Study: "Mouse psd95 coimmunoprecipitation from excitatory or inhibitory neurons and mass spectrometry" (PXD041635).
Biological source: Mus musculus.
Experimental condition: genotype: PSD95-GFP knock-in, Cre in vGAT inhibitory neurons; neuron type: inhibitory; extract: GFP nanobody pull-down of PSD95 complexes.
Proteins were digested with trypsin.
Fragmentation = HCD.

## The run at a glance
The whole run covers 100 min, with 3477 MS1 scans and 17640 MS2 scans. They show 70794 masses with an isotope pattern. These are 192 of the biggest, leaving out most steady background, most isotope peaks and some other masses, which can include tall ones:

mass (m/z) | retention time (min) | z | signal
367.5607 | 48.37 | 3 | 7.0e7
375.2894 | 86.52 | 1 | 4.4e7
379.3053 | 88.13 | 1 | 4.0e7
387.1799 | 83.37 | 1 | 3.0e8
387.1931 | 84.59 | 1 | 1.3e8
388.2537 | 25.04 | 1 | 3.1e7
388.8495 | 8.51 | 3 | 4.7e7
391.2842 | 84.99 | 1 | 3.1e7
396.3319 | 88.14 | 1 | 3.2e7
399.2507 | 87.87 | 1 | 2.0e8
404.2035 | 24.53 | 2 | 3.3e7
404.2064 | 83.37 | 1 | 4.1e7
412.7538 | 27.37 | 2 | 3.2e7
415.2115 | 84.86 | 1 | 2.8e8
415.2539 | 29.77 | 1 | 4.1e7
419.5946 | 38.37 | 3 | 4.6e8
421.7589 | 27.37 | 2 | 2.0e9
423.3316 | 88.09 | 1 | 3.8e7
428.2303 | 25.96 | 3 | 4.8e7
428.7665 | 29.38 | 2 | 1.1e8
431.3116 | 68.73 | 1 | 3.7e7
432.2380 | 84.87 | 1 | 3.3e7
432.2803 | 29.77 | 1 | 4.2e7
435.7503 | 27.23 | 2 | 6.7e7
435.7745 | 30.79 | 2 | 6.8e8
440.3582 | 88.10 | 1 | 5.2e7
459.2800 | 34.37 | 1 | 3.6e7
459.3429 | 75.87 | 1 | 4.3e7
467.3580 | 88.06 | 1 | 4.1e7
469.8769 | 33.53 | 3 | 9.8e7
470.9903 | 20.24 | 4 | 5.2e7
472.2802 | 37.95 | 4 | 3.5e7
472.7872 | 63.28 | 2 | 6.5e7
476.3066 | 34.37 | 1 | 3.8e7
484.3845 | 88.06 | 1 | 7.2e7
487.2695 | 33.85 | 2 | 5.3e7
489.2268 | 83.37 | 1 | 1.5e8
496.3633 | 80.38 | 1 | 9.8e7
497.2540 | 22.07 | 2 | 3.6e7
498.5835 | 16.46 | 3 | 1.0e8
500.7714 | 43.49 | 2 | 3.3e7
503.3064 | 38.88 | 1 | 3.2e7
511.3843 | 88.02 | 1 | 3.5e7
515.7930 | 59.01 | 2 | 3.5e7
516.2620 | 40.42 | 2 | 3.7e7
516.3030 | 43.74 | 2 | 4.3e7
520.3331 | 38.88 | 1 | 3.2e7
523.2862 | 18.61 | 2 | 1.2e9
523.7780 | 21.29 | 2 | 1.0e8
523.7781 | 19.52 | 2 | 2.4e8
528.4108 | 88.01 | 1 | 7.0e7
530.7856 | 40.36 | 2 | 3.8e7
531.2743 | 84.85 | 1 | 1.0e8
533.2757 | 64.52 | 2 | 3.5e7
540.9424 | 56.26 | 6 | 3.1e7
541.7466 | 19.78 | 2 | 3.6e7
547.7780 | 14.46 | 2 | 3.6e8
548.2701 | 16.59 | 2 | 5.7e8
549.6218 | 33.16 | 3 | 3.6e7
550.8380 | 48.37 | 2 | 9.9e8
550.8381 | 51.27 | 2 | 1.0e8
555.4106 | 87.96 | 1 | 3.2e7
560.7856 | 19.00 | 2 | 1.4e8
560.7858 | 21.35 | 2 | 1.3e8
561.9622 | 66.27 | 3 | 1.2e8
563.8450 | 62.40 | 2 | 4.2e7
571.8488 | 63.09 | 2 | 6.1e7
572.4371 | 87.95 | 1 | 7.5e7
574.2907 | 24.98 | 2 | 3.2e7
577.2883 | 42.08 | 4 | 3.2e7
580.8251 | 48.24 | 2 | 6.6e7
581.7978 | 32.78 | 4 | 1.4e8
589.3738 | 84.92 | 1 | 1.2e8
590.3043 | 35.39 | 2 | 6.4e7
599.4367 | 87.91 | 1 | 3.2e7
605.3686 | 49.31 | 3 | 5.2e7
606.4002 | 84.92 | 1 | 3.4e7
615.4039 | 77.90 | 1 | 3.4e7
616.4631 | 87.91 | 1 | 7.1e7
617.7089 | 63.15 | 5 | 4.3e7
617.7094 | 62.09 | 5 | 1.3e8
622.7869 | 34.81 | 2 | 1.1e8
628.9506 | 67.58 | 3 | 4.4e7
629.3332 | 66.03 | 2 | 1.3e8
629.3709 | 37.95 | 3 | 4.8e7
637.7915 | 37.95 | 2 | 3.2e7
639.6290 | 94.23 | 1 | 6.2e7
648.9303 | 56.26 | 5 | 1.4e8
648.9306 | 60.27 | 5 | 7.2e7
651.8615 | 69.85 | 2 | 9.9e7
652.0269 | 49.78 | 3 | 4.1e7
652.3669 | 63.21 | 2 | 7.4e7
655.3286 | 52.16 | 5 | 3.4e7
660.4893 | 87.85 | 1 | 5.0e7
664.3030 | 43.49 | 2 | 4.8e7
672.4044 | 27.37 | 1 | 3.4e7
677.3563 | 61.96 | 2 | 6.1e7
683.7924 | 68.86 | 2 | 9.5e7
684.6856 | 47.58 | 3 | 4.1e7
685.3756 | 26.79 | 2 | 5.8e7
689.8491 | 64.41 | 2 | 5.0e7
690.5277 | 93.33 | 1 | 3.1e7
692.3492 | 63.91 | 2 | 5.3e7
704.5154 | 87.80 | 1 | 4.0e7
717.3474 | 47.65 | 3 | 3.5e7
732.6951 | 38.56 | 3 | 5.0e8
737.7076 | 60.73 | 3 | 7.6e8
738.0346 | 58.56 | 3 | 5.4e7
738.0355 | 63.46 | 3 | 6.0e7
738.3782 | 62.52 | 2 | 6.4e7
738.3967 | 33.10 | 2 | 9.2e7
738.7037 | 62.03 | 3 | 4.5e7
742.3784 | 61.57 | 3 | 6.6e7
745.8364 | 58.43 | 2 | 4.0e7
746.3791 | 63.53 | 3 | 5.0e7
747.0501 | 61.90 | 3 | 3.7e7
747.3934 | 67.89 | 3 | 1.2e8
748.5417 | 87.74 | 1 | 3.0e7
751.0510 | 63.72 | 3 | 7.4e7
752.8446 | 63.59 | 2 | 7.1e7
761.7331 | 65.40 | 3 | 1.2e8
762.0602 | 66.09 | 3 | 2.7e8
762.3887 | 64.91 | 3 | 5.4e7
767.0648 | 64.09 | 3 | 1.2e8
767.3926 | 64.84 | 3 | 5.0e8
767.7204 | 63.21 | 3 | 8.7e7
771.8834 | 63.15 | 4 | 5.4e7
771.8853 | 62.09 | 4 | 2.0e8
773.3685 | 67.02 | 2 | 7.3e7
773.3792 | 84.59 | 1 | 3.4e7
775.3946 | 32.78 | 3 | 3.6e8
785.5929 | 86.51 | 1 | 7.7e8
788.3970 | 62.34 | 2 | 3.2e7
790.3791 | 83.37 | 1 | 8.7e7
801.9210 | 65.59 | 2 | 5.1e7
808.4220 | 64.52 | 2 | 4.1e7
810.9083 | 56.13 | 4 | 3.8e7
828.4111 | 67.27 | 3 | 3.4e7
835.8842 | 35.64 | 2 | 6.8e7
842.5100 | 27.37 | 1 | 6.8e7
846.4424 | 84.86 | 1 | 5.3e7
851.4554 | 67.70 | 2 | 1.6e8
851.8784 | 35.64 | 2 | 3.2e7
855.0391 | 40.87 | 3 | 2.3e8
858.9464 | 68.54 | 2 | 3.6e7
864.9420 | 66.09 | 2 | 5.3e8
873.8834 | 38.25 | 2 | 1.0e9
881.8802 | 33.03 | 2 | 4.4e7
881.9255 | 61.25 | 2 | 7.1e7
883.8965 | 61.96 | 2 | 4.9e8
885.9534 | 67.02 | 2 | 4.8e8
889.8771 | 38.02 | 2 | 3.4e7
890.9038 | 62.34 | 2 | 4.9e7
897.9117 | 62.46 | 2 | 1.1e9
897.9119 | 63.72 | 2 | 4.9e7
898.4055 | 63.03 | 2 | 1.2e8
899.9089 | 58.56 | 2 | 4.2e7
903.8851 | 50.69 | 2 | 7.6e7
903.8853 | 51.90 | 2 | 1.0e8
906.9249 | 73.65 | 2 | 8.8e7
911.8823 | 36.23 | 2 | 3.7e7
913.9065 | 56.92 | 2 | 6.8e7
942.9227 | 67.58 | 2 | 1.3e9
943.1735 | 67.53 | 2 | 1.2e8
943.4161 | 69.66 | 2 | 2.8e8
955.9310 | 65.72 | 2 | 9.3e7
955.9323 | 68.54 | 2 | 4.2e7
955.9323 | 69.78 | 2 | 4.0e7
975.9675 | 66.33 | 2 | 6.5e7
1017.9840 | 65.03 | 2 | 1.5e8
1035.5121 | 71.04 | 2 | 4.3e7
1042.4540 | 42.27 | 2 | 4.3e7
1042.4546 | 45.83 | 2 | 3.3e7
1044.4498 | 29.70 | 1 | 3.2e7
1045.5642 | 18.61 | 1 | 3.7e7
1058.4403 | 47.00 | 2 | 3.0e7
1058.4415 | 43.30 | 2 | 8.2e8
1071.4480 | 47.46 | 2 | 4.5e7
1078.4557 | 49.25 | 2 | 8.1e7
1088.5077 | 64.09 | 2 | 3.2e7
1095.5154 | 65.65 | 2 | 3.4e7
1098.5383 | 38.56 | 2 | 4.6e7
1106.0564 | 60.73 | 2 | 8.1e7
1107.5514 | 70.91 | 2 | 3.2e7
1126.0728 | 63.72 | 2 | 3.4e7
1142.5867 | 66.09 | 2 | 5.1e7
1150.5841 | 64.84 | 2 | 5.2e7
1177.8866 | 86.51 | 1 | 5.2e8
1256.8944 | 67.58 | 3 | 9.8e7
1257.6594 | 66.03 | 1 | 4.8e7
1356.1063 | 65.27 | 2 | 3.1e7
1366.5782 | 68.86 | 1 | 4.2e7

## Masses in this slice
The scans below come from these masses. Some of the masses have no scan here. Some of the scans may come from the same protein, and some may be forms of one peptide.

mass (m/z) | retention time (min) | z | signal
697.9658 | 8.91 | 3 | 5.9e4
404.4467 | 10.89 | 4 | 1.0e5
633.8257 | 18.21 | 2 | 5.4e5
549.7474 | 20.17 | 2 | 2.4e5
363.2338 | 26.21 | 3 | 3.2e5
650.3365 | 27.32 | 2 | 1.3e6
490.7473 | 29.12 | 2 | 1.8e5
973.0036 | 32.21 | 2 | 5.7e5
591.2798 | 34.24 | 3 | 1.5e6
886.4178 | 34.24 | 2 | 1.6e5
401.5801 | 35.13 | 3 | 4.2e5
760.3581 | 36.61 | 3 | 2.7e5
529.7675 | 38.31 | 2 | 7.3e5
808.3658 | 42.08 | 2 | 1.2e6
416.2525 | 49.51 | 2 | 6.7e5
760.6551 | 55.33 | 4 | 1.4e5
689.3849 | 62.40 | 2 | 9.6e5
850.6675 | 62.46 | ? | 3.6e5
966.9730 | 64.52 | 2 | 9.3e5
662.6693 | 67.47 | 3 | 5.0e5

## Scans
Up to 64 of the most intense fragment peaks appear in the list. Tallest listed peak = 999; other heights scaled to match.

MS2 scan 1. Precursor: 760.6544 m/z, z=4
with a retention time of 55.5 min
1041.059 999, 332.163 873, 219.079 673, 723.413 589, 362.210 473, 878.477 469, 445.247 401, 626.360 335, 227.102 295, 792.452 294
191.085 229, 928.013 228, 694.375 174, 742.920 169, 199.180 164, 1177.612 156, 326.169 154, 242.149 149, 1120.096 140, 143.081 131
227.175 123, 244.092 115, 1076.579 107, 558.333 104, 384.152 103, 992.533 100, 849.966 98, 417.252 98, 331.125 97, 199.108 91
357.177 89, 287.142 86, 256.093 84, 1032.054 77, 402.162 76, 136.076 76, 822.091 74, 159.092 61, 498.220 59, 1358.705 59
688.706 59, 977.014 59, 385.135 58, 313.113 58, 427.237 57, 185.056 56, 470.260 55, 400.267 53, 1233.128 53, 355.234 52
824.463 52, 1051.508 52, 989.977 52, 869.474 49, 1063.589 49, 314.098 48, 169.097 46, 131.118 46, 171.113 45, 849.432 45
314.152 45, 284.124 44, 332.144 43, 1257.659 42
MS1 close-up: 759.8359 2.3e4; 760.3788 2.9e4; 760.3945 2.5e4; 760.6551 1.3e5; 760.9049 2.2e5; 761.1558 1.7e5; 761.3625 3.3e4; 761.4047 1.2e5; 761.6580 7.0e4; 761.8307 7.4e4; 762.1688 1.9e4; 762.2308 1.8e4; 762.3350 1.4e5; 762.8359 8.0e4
Fragment assignments:
400.267 y3 +RPK
626.360 y5 +PE
723.413 y6 +P
362.210 y6²⁺
824.463 y7 +T
1063.589 y10 +PAA
742.920 y14²⁺
792.452 y15²⁺ +V
849.966 y16²⁺ +D
878.477 y17²⁺ +G
928.013 y18²⁺ +V
992.533 y19²⁺ +E
1041.059 y20²⁺ +P
694.375 y20³⁺
1076.579 y21²⁺ +A
1120.096 y22²⁺ +S
1177.612 y23²⁺ +D
219.079 b2 +SM
332.163 b3 +I
445.247 b4 +I
558.333 b5 +L
869.474 y17-H2O²⁺
1032.054 y20-H2O²⁺
1233.128 y24-NH3²⁺
314.152 b3-H2O
427.237 b4-H2O
191.085 a2
417.252 a4
143.081 internal AA
169.097 internal AP
171.113 internal TP-CO
199.108 internal TP
199.180 internal II-CO
227.102 internal PE
227.175 internal II
242.149 internal LQ
244.092 internal QD
313.113 internal QDS-H2O
326.169 internal PEV
331.125 internal QDS
355.234 internal ILQ
357.177 internal LQD
402.162 internal QDSA
470.260 internal ILQD
498.220 internal PEVGD
Best hit: SMIILQDSAPEVGDVPRPAPAATPPERPK
Match probability: 99%
Protein: SH3 and multiple ankyrin repeat domains protein 3 (Shank3, Q4ACU6)

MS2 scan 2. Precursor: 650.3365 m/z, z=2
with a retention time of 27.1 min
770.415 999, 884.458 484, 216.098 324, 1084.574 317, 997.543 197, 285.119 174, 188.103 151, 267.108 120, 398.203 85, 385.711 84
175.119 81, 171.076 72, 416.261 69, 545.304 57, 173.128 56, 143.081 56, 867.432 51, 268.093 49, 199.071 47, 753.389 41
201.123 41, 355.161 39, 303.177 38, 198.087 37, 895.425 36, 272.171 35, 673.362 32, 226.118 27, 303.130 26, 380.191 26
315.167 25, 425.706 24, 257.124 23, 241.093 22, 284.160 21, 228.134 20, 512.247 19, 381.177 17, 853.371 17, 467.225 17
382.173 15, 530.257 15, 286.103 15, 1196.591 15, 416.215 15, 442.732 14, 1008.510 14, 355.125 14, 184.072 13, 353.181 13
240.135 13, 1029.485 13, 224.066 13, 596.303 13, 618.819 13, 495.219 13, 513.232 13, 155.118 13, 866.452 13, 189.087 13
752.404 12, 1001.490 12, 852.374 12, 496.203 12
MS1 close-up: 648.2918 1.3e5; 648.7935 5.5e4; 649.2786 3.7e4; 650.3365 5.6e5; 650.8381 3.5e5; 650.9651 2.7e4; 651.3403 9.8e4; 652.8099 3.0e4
Fragment assignments:
175.119 y1 +R
303.177 y2 +Q
416.261 y3 +L
545.304 y4 +E
673.362 y5 +Q
770.415 y6 +P
385.711 y6²⁺
884.458 y7 +N
442.732 y7²⁺
997.543 y8 +L
1084.574 y9 +S
216.098 b2 +NT
303.130 b3 +S
416.215 b4 +L
530.257 b5 +N
752.404 y6-H2O
753.389 y6-NH3
866.452 y7-H2O
867.432 y7-NH3
198.087 b2-H2O
199.071 b2-NH3
285.119 b3-H2O
286.103 b3-NH3
398.203 b4-H2O
512.247 b5-H2O
513.232 b5-NH3
188.103 a2
171.076 internal TS-H2O
173.128 internal SL-CO
189.087 internal TS
201.123 internal SL
226.118 internal PQ
228.134 internal LN
315.167 internal SLN
355.161 internal PQE
596.303 internal PQELQ
Best hit: NTSLNPQELQR
Match probability: 99%
Protein: RanBP-type and C3HC4-type zinc finger-containing protein 1 (Rbck1, Q9WUB0)

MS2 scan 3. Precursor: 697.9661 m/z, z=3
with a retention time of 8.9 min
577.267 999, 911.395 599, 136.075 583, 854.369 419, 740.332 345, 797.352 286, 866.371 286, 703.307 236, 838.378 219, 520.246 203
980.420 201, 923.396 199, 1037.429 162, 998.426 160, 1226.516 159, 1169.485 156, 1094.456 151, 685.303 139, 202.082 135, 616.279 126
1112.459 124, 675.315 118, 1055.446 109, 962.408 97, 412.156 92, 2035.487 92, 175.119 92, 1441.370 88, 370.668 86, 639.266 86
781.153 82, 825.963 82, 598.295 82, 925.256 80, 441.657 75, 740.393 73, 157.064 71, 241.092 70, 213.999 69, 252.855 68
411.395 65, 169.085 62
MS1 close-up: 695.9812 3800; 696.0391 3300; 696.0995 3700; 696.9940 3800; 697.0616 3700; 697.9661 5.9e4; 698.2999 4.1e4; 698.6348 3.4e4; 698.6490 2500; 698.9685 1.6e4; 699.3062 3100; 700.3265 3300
Fragment assignments:
175.119 y1 +R
520.246 y6
577.267 y7 +G
740.332 y8 +Y
370.668 y8²⁺
797.352 y9 +G
854.369 y10 +G
911.395 y11 +G
998.426 y12 +S
1055.446 y13 +G
1112.459 y14 +G
1169.485 y15 +G
1226.516 y16 +G
616.279 b8
703.307 b9 +S
866.371 b10 +Y
923.396 b11 +G
980.420 b12 +G
1037.429 b13 +G
1094.456 b14 +G
685.303 b9-H2O
962.408 b12-H2O
639.266 b17-H2O²⁺
675.315 a9
838.378 a10
202.082 internal GGS
136.075 Y immonium
Best hit: GSRGGSGGSYGGGGSGGGYGGGSGSR
Match probability: 99%
Protein: Keratin, type I cytoskeletal 9 (KRT9, P35527, Homo sapiens) (or a close relative), a common contaminant

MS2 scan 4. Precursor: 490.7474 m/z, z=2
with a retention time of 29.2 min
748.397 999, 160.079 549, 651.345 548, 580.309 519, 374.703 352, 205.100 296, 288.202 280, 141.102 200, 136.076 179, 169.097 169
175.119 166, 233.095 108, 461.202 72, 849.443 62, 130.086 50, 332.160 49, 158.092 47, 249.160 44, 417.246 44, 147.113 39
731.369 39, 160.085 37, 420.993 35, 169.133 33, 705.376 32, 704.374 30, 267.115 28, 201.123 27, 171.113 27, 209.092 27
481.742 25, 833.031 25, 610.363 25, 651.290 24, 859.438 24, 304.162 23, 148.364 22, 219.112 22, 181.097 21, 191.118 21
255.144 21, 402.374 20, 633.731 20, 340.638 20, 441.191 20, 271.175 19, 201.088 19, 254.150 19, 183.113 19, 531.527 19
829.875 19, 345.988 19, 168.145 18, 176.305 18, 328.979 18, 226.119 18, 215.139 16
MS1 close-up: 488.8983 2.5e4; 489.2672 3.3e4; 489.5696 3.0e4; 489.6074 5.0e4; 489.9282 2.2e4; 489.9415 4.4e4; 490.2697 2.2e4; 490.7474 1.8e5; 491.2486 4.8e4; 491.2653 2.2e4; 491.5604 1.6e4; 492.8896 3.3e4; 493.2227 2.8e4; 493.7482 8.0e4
Fragment assignments:
175.119 y1 +R
288.202 y2 +I
417.246 y3 +E
580.309 y4 +Y
651.345 y5 +A
748.397 y6 +P
374.703 y6²⁺
849.443 y7 +T
233.095 b2 +MT
158.092 y1-NH3
271.175 y2-NH3
731.369 y6-NH3
205.100 a2
481.742 prec-H2O²⁺
141.102 internal PA-CO
169.097 internal PA
332.160 internal PAY
461.202 internal PAYE
136.076 Y immonium
Best hit: MTPAYEIR
Match probability: 99%
Protein: ATP-dependent RNA helicase A (Dhx9, O70133)

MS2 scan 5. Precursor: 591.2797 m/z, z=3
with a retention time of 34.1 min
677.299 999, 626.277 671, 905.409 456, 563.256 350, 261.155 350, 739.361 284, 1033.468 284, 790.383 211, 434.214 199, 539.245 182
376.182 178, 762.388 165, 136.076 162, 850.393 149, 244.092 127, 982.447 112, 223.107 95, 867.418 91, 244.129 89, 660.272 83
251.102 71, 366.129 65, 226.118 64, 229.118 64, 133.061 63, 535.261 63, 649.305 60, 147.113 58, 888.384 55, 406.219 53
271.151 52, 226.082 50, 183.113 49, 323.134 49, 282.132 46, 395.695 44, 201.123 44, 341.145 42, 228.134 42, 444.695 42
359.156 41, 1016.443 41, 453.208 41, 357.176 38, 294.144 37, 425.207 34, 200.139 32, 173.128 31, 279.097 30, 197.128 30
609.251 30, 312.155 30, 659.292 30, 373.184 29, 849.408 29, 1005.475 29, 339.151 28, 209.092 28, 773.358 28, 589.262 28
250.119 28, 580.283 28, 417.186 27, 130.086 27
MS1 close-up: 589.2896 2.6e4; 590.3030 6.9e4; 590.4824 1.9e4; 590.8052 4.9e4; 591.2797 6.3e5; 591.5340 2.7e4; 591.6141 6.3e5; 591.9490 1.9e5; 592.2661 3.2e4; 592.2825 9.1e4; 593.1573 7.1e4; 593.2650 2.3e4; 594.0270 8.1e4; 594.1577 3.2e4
Fragment assignments:
147.113 y1 +K
261.155 y2 +N
376.182 y3 +D
539.245 y4 +Y
626.277 y5 +S
739.361 y6 +L
867.418 y7 +Q
982.447 y8 +D
271.151 b2 +RN
434.214 b3 +Y
563.256 b4 +E
282.132 b4²⁺
677.299 b5 +N
339.151 b5²⁺
790.383 b6 +L
395.695 b6²⁺
905.409 b7 +D
453.208 b7²⁺
1033.468 b8 +Q
130.086 y1-NH3
244.129 y2-NH3
359.156 y3-NH3
609.251 y5-NH3
849.408 y7-H2O
850.393 y7-NH3
425.207 y7-H2O²⁺
417.186 b3-NH3
659.292 b5-H2O
660.272 b5-NH3
773.358 b6-NH3
888.384 b7-NH3
444.695 b7-NH3²⁺
1016.443 b8-NH3
406.219 a3
535.261 a4
649.305 a5
762.388 a6
1005.475 a8
173.128 internal LS-CO
183.113 internal LS-H2O
200.139 internal NL-CO
201.123 internal LS
223.107 internal SY-CO
226.082 internal EN-H2O
228.134 internal NL
229.118 internal LD
244.092 internal EN
251.102 internal SY
279.097 internal YD
357.176 internal ENL
366.129 internal SYD
136.076 Y immonium
Best hit: RNYENLDQLSYDNK
Match probability: 99%
Protein: Glutamate receptor (Grin1, A2AI21)

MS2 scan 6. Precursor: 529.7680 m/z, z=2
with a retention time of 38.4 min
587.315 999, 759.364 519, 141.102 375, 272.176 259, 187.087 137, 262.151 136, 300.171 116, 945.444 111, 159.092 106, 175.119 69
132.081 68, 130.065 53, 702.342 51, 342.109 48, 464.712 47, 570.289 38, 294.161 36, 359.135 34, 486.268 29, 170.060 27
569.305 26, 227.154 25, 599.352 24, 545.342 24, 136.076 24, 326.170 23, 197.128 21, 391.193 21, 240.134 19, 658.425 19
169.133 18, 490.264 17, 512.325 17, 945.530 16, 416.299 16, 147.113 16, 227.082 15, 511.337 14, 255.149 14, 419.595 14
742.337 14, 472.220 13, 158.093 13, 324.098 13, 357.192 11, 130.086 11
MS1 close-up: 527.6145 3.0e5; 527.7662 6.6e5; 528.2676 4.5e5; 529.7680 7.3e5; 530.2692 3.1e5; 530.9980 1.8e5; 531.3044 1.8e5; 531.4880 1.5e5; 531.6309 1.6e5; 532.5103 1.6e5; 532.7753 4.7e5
Fragment assignments:
175.119 y1 +R
262.151 y2 +S
391.193 y3 +E
490.264 y4 +V
587.315 y5 +P
294.161 y5²⁺
702.342 y6 +D
759.364 y7 +G
945.444 y8 +W
300.171 b2 +LW
357.192 b3 +G
472.220 b4 +D
158.093 y1-NH3
569.305 y5-H2O
570.289 y5-NH3
742.337 y7-NH3
464.712 y8-NH3²⁺
272.176 a2
169.133 internal PV-CO
197.128 internal PV
326.170 internal PVE
359.135 internal WGD
159.092 W immonium
Best hit: LWGDPVESR
Match probability: 99%
Protein: SH3 and multiple ankyrin repeat domains protein 3 (Shank3, Q4ACU6)

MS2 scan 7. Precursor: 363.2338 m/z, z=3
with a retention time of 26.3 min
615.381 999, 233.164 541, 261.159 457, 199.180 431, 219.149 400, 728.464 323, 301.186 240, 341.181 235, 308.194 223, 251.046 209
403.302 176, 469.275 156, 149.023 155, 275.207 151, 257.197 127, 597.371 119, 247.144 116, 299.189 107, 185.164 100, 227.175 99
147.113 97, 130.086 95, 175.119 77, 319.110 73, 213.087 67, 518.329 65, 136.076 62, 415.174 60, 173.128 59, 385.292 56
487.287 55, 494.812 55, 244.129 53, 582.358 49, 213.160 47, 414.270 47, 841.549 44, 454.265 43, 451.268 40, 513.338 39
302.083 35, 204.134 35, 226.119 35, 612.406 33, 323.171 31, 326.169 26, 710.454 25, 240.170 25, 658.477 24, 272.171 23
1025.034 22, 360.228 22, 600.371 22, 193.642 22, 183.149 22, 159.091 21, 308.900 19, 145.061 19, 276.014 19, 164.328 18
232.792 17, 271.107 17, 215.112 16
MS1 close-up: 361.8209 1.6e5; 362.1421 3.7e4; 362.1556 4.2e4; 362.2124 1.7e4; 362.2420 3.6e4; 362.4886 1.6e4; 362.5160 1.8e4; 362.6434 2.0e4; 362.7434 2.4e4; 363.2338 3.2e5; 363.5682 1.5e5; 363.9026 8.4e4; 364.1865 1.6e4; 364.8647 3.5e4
Fragment assignments:
147.113 y1 +K
275.207 y2 +K
403.302 y3 +K
518.329 y4 +D
615.381 y5 +P
308.194 y5²⁺
728.464 y6 +L
841.549 y7 +L
494.812 y8²⁺ +F
247.144 b2 +VF
360.228 b3 +L
130.086 y1-NH3
257.197 y2-H2O
385.292 y3-H2O
193.642 y3-NH3²⁺
597.371 y5-H2O
299.189 y5-H2O²⁺
710.454 y6-H2O
219.149 a2
199.180 internal LL-CO
213.087 internal PD
227.175 internal LL
233.164 internal FL-CO
244.129 internal DK
261.159 internal FL
326.169 internal LPD
341.181 internal PDK
454.265 internal LPDK
469.275 internal PDKK
Best hit: VFLLPDKKK
Match probability: 99%
Protein: Synaptotagmin-1 (Syt1, P46096) (or a close relative)

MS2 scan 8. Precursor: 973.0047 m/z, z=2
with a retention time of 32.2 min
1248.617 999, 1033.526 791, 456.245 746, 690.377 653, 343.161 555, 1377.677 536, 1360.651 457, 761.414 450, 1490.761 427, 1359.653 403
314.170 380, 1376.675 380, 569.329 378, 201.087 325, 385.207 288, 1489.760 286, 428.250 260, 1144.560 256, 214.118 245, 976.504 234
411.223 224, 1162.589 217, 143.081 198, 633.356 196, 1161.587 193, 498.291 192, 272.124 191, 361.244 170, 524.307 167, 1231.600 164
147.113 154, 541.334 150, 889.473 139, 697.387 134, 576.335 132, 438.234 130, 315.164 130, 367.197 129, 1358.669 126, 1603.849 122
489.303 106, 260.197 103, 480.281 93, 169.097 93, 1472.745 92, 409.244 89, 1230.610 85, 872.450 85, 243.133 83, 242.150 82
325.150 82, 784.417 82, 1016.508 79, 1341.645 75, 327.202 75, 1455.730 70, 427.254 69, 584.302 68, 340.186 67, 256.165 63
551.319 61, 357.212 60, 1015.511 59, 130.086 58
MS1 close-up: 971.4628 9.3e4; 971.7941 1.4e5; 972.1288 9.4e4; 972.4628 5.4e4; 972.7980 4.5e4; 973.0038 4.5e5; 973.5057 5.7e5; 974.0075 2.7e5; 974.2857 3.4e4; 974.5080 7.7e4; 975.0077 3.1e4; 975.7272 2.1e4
Fragment assignments:
147.113 y1 +K
260.197 y2 +L
361.244 y3 +T
489.303 y4 +Q
576.335 y5 +S
633.356 y6 +G
690.377 y7 +G
761.414 y8 +A
889.473 y9 +Q
976.504 y10 +S
1033.526 y11 +G
1161.587 y12 +Q
1248.617 y13 +S
1376.675 y14 +Q
1489.760 y15 +L
143.081 b2 +AA
214.118 b3 +A
343.161 b4 +E
456.245 b5 +L
569.329 b6 +L
697.387 b7 +Q
784.417 b8 +S
130.086 y1-NH3
872.450 y9-NH3
1015.511 y11-H2O
1016.508 y11-NH3
1144.560 y12-NH3
1230.610 y13-H2O
1231.600 y13-NH3
1358.669 y14-H2O
1359.653 y14-NH3
1472.745 y15-NH3
325.150 b4-H2O
438.234 b5-H2O
551.319 b6-H2O
315.164 a4
428.250 a5
541.334 a6
201.087 internal AE
242.150 internal LQ
243.133 internal EL
272.124 internal AAE
314.170 internal AEL
385.207 internal AAEL
427.254 internal AELL
1162.589 y12 isotope
1360.651 y14-NH3 isotope
1377.677 y14 isotope
1490.761 y15 isotope
Best hit: AAAELLQSQGSQAGGSQTLK
Match probability: 99%
Protein: Septin-6 (Septin6, Q9R1T4)

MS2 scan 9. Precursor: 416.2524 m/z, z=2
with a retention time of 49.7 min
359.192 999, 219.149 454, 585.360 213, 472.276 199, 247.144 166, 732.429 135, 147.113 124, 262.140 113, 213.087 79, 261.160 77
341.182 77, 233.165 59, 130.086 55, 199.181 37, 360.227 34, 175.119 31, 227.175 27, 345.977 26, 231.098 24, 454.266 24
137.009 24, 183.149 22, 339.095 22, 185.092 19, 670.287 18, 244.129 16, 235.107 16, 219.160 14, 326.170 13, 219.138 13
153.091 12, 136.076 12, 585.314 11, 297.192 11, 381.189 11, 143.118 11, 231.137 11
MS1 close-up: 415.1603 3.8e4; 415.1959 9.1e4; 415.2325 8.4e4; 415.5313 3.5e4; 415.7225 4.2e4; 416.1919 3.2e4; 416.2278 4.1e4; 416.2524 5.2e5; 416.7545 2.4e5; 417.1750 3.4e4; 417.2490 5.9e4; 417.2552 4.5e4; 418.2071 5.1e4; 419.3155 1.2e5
Compared with scan 7, this peptide measures about 256.19 Da lighter. The peaks in common include that scan's b2, b3 and y1. Moved by the same mass: that scan's y4 to 262.140 (y2 here), y5 to 359.192 (y3 here), y6 to 472.276 (y4 here), y7 to 585.360 (y5 here).
Fragment assignments:
147.113 y1 +K
262.140 y2 +D
359.192 y3 +P
472.276 y4 +L
585.360 y5 +L
732.429 y6 +F
247.144 b2 +VF
360.227 b3 +L
130.086 y1-NH3
244.129 y2-H2O
341.182 y3-H2O
454.266 y4-H2O
219.149 a2
185.092 internal PD-CO
199.181 internal LL-CO
213.087 internal PD
227.175 internal LL
233.165 internal FL-CO
261.160 internal FL
326.170 internal LPD
Best hit: VFLLPDK
Match probability: 99%
Protein: Synaptotagmin-1 (Syt1, P46096) (or a close relative)

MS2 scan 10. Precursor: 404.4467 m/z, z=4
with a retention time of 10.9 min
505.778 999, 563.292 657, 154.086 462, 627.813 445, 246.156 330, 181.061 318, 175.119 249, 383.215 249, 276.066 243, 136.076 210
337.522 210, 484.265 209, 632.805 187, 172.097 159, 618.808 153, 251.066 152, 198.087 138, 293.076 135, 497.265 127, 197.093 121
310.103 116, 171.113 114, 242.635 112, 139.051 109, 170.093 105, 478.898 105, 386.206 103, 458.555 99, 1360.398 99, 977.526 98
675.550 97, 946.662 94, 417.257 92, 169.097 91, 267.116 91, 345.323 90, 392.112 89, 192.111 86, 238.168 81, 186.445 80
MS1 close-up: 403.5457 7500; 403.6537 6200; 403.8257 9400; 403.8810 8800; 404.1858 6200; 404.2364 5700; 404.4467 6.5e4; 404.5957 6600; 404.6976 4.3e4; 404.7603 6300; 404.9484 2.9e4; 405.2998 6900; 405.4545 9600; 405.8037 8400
Fragment assignments:
175.119 y1 +R
246.156 y2 +A
383.215 y3 +H
192.111 y3²⁺
484.265 y4 +T
242.635 y4²⁺
505.778 y8²⁺
337.522 y8³⁺
563.292 y9²⁺ +D
627.813 y10²⁺ +E
497.265 y8-NH3²⁺
618.808 y10-H2O²⁺
197.093 b2-NH3
392.112 internal M[Oxidation]ED
Best hit: VNM[Oxidation]EDLREQTHAR
Match probability: 99%
Protein: Septin-6 (Septin6, Q9R1T4)

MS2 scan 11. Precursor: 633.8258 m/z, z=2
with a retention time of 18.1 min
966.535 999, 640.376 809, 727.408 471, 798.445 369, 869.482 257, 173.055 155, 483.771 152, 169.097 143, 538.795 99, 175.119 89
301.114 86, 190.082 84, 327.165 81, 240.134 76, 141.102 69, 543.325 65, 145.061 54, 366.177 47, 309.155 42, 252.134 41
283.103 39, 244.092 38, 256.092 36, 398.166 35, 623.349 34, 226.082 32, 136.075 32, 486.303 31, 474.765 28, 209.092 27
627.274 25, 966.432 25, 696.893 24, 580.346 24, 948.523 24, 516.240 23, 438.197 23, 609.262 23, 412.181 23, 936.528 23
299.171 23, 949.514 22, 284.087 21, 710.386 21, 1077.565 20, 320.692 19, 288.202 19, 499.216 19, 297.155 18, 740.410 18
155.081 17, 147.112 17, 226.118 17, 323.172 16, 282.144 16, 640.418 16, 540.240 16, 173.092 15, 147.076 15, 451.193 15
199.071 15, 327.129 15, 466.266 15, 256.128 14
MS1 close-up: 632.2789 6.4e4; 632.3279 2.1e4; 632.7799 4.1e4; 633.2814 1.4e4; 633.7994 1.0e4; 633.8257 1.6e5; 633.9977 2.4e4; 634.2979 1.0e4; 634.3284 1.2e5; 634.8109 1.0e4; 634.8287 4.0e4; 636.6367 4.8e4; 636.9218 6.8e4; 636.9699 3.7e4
Fragment assignments:
175.119 y1 +R
288.202 y2 +L
486.303 y4 +PT
543.325 y5 +G
640.376 y6 +P
320.692 y6²⁺
727.408 y7 +S
798.445 y8 +A
869.482 y9 +A
966.535 y10 +P
483.771 y10²⁺
173.055 b2 +GD
301.114 b3 +Q
398.166 b4 +P
540.240 b6 +AA
627.274 b7 +S
623.349 y6-NH3
710.386 y7-NH3
948.523 y10-H2O
949.514 y10-NH3
474.765 y10-H2O²⁺
1077.565 y11-NH3
538.795 y11-H2O²⁺
283.103 b3-H2O
284.087 b3-NH3
451.193 b5-H2O
609.262 b7-H2O
145.061 a2
141.102 internal PA-CO
155.081 internal PG
169.097 internal PA
226.118 internal QP
240.134 internal PAA
244.092 internal DQ
252.134 internal PGP
256.128 internal ASP
297.155 internal QPA
327.165 internal PAAS
412.181 internal DQPA
466.266 internal PGPTL
Best hit: GDQPAASPGPTLR
Match probability: 99%
Protein: SH3 and multiple ankyrin repeat domains protein 3 (Shank3, Q4ACU6)

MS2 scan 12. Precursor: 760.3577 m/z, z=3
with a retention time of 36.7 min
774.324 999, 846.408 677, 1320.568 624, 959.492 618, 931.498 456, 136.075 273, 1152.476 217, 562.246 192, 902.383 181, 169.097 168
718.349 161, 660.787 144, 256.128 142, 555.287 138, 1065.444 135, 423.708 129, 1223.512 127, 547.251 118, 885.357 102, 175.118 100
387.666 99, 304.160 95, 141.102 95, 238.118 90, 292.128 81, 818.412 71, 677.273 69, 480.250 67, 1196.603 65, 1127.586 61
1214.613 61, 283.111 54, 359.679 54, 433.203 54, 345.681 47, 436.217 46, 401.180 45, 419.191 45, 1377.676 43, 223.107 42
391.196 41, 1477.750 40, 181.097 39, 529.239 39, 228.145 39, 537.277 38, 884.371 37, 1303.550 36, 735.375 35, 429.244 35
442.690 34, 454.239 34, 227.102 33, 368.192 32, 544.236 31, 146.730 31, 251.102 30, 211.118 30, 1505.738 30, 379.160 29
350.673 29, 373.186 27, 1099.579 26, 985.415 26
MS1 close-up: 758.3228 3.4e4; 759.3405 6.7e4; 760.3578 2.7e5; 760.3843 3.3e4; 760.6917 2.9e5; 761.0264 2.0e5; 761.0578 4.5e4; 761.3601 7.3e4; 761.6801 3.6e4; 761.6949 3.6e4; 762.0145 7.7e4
Fragment assignments:
175.118 y1 +R
304.160 y2 +E
433.203 y3 +E
562.246 y4 +E
677.273 y5 +D
774.324 y6 +P
387.666 y6²⁺
902.383 y7 +Q
1065.444 y8 +Y
1152.476 y9 +S
1223.512 y10 +A
1320.568 y11 +P
660.787 y11²⁺
228.145 b2 +AR
454.239 b4 +PE
555.287 b5 +T
718.349 b6 +Y
359.679 b6²⁺
846.408 b7 +Q
423.708 b7²⁺
959.492 b8 +I
480.250 b8²⁺
1127.586 b10 +PA
1214.613 b11 +S
1377.676 b12 +Y
1505.738 b13 +Q
544.236 y4-H2O
884.371 y7-H2O
885.357 y7-NH3
442.690 y7-H2O²⁺
1303.550 y11-NH3
211.118 b2-NH3
537.277 b5-H2O
350.673 b6-H2O²⁺
1196.603 b11-H2O
818.412 a7
931.498 a8
141.102 internal PA-CO
169.097 internal PA
223.107 internal SY-CO
227.102 internal PE
238.118 internal PAS-H2O
251.102 internal SY
256.128 internal PAS
292.128 internal YQ
379.160 internal SYQ
419.191 internal PASY
547.251 internal PASYQ
136.075 Y immonium
Best hit: ARPETYQIPASYQPDEEER
Match probability: 99%
Protein: RanBP-type and C3HC4-type zinc finger-containing protein 1 (Rbck1, Q9WUB0)

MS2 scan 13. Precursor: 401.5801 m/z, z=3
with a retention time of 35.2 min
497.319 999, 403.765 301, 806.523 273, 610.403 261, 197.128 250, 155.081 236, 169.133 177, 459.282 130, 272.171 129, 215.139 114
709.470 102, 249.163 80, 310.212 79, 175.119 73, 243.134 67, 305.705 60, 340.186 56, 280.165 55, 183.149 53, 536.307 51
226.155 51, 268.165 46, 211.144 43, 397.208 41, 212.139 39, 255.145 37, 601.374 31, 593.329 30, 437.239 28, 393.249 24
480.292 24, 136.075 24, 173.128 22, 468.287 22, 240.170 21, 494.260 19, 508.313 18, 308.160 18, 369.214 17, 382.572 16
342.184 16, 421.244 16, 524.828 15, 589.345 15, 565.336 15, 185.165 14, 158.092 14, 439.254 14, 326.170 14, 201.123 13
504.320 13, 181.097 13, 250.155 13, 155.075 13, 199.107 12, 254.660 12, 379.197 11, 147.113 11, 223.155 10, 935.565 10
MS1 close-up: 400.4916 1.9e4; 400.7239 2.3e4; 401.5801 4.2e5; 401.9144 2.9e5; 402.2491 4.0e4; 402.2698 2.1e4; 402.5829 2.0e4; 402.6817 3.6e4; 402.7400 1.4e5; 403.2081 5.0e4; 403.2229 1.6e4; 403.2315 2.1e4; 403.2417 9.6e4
Fragment assignments:
175.119 y1 +R
272.171 y2 +P
497.319 y4 +PK
249.163 y4²⁺
610.403 y5 +L
305.705 y5²⁺
709.470 y6 +V
806.523 y7 +P
403.765 y7²⁺
935.565 y8 +E
468.287 y8²⁺
524.828 y9²⁺ +L
382.572 y10³⁺ +P
155.081 b2 +GP
268.165 b3 +L
397.208 b4 +E
494.260 b5 +P
593.329 b6 +V
158.092 y1-NH3
255.145 y2-NH3
480.292 y4-NH3
459.282 y8-H2O²⁺
250.155 b3-H2O
379.197 b4-H2O
240.170 a3
369.214 a4
565.336 a6
169.133 internal PV-CO
183.149 internal PL-CO
197.128 internal PV
211.144 internal PL
215.139 internal LE-CO
226.155 internal PK
243.134 internal LE
308.160 internal EPV-H2O
310.212 internal PVL
326.170 internal EPV
340.186 internal PLE
437.239 internal PLEP
439.254 internal LEPV
536.307 internal PLEPV
Best hit: GPLEPVLPKPR
Match probability: 99%
Protein: RanBP-type and C3HC4-type zinc finger-containing protein 1 (Rbck1, Q9WUB0)

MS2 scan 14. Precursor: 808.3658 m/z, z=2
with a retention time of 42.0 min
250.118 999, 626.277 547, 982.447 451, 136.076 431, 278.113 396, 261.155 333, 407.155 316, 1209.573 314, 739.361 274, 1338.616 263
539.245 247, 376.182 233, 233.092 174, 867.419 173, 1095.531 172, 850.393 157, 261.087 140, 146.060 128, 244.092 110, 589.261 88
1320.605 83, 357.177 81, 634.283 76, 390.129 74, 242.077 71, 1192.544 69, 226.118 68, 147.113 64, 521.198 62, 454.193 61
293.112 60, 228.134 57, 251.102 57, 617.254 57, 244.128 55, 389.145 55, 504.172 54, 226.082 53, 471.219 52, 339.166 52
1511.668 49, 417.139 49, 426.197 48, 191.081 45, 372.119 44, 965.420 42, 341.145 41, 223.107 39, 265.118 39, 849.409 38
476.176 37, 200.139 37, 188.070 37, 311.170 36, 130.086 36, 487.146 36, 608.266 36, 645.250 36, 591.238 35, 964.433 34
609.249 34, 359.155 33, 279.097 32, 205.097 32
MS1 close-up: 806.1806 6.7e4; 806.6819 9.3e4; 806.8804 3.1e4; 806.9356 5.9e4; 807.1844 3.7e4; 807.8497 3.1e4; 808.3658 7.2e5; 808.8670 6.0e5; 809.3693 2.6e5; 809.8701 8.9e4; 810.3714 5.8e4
Compared with scan 5, the neutral mass is about 156.10 Da lighter. Shared peaks include that scan's y1, y2, y3, y4, y5, y6, y7 and y8. Moved by the same mass: scan 5's b3 to 278.113 (b2 here), b4 to 407.155 (b3 here), b5 to 521.198 (b4 here), b6 to 634.283 (b5 here).
Fragment assignments:
147.113 y1 +K
261.155 y2 +N
376.182 y3 +D
539.245 y4 +Y
626.277 y5 +S
739.361 y6 +L
867.419 y7 +Q
982.447 y8 +D
1095.531 y9 +L
1209.573 y10 +N
1338.616 y11 +E
278.113 b2 +NY
407.155 b3 +E
521.198 b4 +N
634.283 b5 +L
130.086 y1-NH3
244.128 y2-NH3
359.155 y3-NH3
608.266 y5-H2O
609.249 y5-NH3
849.409 y7-H2O
850.393 y7-NH3
964.433 y8-H2O
965.420 y8-NH3
1192.544 y10-NH3
1320.605 y11-H2O
261.087 b2-NH3
389.145 b3-H2O
390.129 b3-NH3
504.172 b4-NH3
617.254 b5-NH3
250.118 a2
200.139 internal NL-CO
223.107 internal SY-CO
226.082 internal EN-H2O
228.134 internal NL
233.092 internal SY-H2O
244.092 internal EN
251.102 internal SY
265.118 internal YE-CO
279.097 internal YD
293.112 internal YE
339.166 internal ENL-H2O
357.177 internal ENL
471.219 internal NLDQ
136.076 Y immonium
Best hit: NYENLDQLSYDNK
Match probability: 99%
Protein: Glutamate receptor (Grin1, A2AI21)

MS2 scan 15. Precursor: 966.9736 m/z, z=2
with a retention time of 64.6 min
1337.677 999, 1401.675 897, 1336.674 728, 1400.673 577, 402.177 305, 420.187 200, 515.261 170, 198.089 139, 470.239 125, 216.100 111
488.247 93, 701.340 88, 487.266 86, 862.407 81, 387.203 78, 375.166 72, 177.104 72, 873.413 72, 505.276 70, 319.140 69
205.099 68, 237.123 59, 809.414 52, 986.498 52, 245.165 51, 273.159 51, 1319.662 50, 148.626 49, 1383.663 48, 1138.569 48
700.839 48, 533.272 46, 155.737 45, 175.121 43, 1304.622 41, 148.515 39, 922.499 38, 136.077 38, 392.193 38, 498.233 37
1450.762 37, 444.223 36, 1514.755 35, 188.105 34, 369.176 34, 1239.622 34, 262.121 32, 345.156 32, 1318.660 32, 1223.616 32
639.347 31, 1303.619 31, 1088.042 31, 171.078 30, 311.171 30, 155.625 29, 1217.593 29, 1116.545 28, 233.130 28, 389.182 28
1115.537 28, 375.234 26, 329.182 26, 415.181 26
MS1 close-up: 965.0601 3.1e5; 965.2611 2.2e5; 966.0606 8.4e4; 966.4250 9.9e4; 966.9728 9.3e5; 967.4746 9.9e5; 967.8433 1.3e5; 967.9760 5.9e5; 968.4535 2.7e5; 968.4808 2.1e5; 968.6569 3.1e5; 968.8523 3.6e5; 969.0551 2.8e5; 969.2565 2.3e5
Fragment assignments:
175.121 y1 +R
375.234 y3 +LS
639.347 y5 +YT
873.413 y7 +SM[Oxidation]
986.498 y8 +I
1115.537 y9 +E
1303.619 y11 +ST
1400.673 y12 +P
700.839 y12²⁺
205.099 b2 +GF
319.140 b3 +N
420.187 b4 +T
533.272 b5 +L
809.414 y7-CH4SO
922.499 y8-CH4SO
1239.622 y11-CH4SO
1336.674 y12-CH4SO
402.177 b4-H2O
515.261 b5-H2O
177.104 a2
392.193 a4
505.276 a5
311.171 internal NTL-H2O
329.182 internal NTL
415.181 internal PSTE
136.077 Y immonium
1116.545 y9 isotope
1304.622 y11 isotope
1337.677 y12-CH4SO isotope
1401.675 y12 isotope
Best hit: GFNTLPSTEISM[Oxidation]YTLSR
Match probability: 99%
Protein: Voltage-dependent calcium channel gamma-2 subunit (Cacng2, O88602)

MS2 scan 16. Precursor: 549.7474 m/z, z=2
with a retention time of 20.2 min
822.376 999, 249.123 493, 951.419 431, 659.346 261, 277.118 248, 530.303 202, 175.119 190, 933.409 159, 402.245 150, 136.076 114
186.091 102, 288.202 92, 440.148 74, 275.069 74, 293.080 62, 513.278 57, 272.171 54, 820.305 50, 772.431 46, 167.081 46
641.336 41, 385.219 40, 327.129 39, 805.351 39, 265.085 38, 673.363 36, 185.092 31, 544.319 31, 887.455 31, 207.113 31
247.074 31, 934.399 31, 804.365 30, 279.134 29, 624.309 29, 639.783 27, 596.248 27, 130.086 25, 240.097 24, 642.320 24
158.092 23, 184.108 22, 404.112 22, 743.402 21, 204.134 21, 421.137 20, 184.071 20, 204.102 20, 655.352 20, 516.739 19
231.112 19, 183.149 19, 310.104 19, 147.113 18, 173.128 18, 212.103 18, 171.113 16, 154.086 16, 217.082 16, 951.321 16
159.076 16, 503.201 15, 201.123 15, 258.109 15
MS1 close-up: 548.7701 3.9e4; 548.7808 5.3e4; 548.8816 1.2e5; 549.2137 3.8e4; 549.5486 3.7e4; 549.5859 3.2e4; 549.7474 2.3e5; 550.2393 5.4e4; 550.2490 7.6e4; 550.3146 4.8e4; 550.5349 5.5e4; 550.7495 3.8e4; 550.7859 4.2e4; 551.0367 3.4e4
Fragment assignments:
175.119 y1 +R
288.202 y2 +L
402.245 y3 +N
530.303 y4 +Q
659.346 y5 +E
822.376 y6 +M[Dioxidation]
951.419 y7 +E
277.118 b2 +FE
440.148 b3 +M[Dioxidation]
158.092 y1-NH3
385.219 y3-NH3
513.278 y4-NH3
641.336 y5-H2O
642.320 y5-NH3
804.365 y6-H2O
805.351 y6-NH3
933.409 y7-H2O
934.399 y7-NH3
249.123 a2
240.097 internal EQ-H2O
258.109 internal EQ
265.085 internal EM[Dioxidation]-CO
275.069 internal EM[Dioxidation]-H2O
293.080 internal EM[Dioxidation]
421.137 internal M[Dioxidation]EQ
Best hit: FEM[Dioxidation]EQNLR
Match probability: 90%
Protein: Keratin, type I cytoskeletal 9 (KRT9, P35527, Homo sapiens) (or a close relative), a common contaminant

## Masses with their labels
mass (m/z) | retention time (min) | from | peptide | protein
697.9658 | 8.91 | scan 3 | GSRGGSGGSYGGGGSGGGYGGGSGSR | KRT9 of Homo sapiens (or a close relative), a contaminant
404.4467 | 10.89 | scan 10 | VNM[Oxidation]EDLREQTHAR | Septin6
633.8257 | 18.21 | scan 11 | GDQPAASPGPTLR | Shank3
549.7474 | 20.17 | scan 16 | FEM[Dioxidation]EQNLR | KRT9 of Homo sapiens (or a close relative), a contaminant
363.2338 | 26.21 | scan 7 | VFLLPDKKK | Syt1 (or a close relative)
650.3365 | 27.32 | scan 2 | NTSLNPQELQR | Rbck1
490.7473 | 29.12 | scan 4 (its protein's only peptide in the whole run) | MTPAYEIR | Dhx9 (rests on one peptide)
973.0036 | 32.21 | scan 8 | AAAELLQSQGSQAGGSQTLK | Septin6
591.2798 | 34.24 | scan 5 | RNYENLDQLSYDNK | Grin1
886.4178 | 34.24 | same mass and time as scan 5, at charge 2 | RNYENLDQLSYDNK | Grin1
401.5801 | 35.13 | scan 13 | GPLEPVLPKPR | Rbck1
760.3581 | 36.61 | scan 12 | ARPETYQIPASYQPDEEER | Rbck1
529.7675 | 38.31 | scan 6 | LWGDPVESR | Shank3
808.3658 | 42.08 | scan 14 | NYENLDQLSYDNK | Grin1
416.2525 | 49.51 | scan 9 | VFLLPDK | Syt1 (or a close relative)
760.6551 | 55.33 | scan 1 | SMIILQDSAPEVGDVPRPAPAATPPERPK | Shank3
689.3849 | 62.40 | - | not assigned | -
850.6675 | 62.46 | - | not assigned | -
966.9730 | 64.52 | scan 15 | GFNTLPSTEISM[Oxidation]YTLSR | Cacng2
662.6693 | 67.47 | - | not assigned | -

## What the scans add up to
- Scans 1, 6 and 11: 3 peptides of SH3 and multiple ankyrin repeat domains protein 3 (Shank3, Q4ACU6). These scans cover residues 381-393, 890-918 and 1473-1481 of its 1730 residues.
- Scans 2, 12 and 13: 3 peptides of RanBP-type and C3HC4-type zinc finger-containing protein 1 (Rbck1, Q9WUB0). These scans cover residues 135-145, 166-176 and 217-235 of its 508 residues.
- Scans 3 and 16: 2 peptides of Keratin, type I cytoskeletal 9 (KRT9, P35527, Homo sapiens), a common contaminant. These scans cover residues 243-250 and 488-513 of its 623 residues.
- Scans 5 and 14: 2 peptides of Glutamate receptor (Grin1, A2AI21). These scans cover residues 194-207 of its 959 residues.
- Scans 7 and 9: 2 peptides of Synaptotagmin-1 (Syt1, P46096). These scans cover residues 183-191 of its 421 residues. Each could also come from a close relative.
- Scans 8 and 10: 2 peptides of Septin-6 (Septin6, Q9R1T4). These scans cover residues 281-293 and 401-420 of its 434 residues.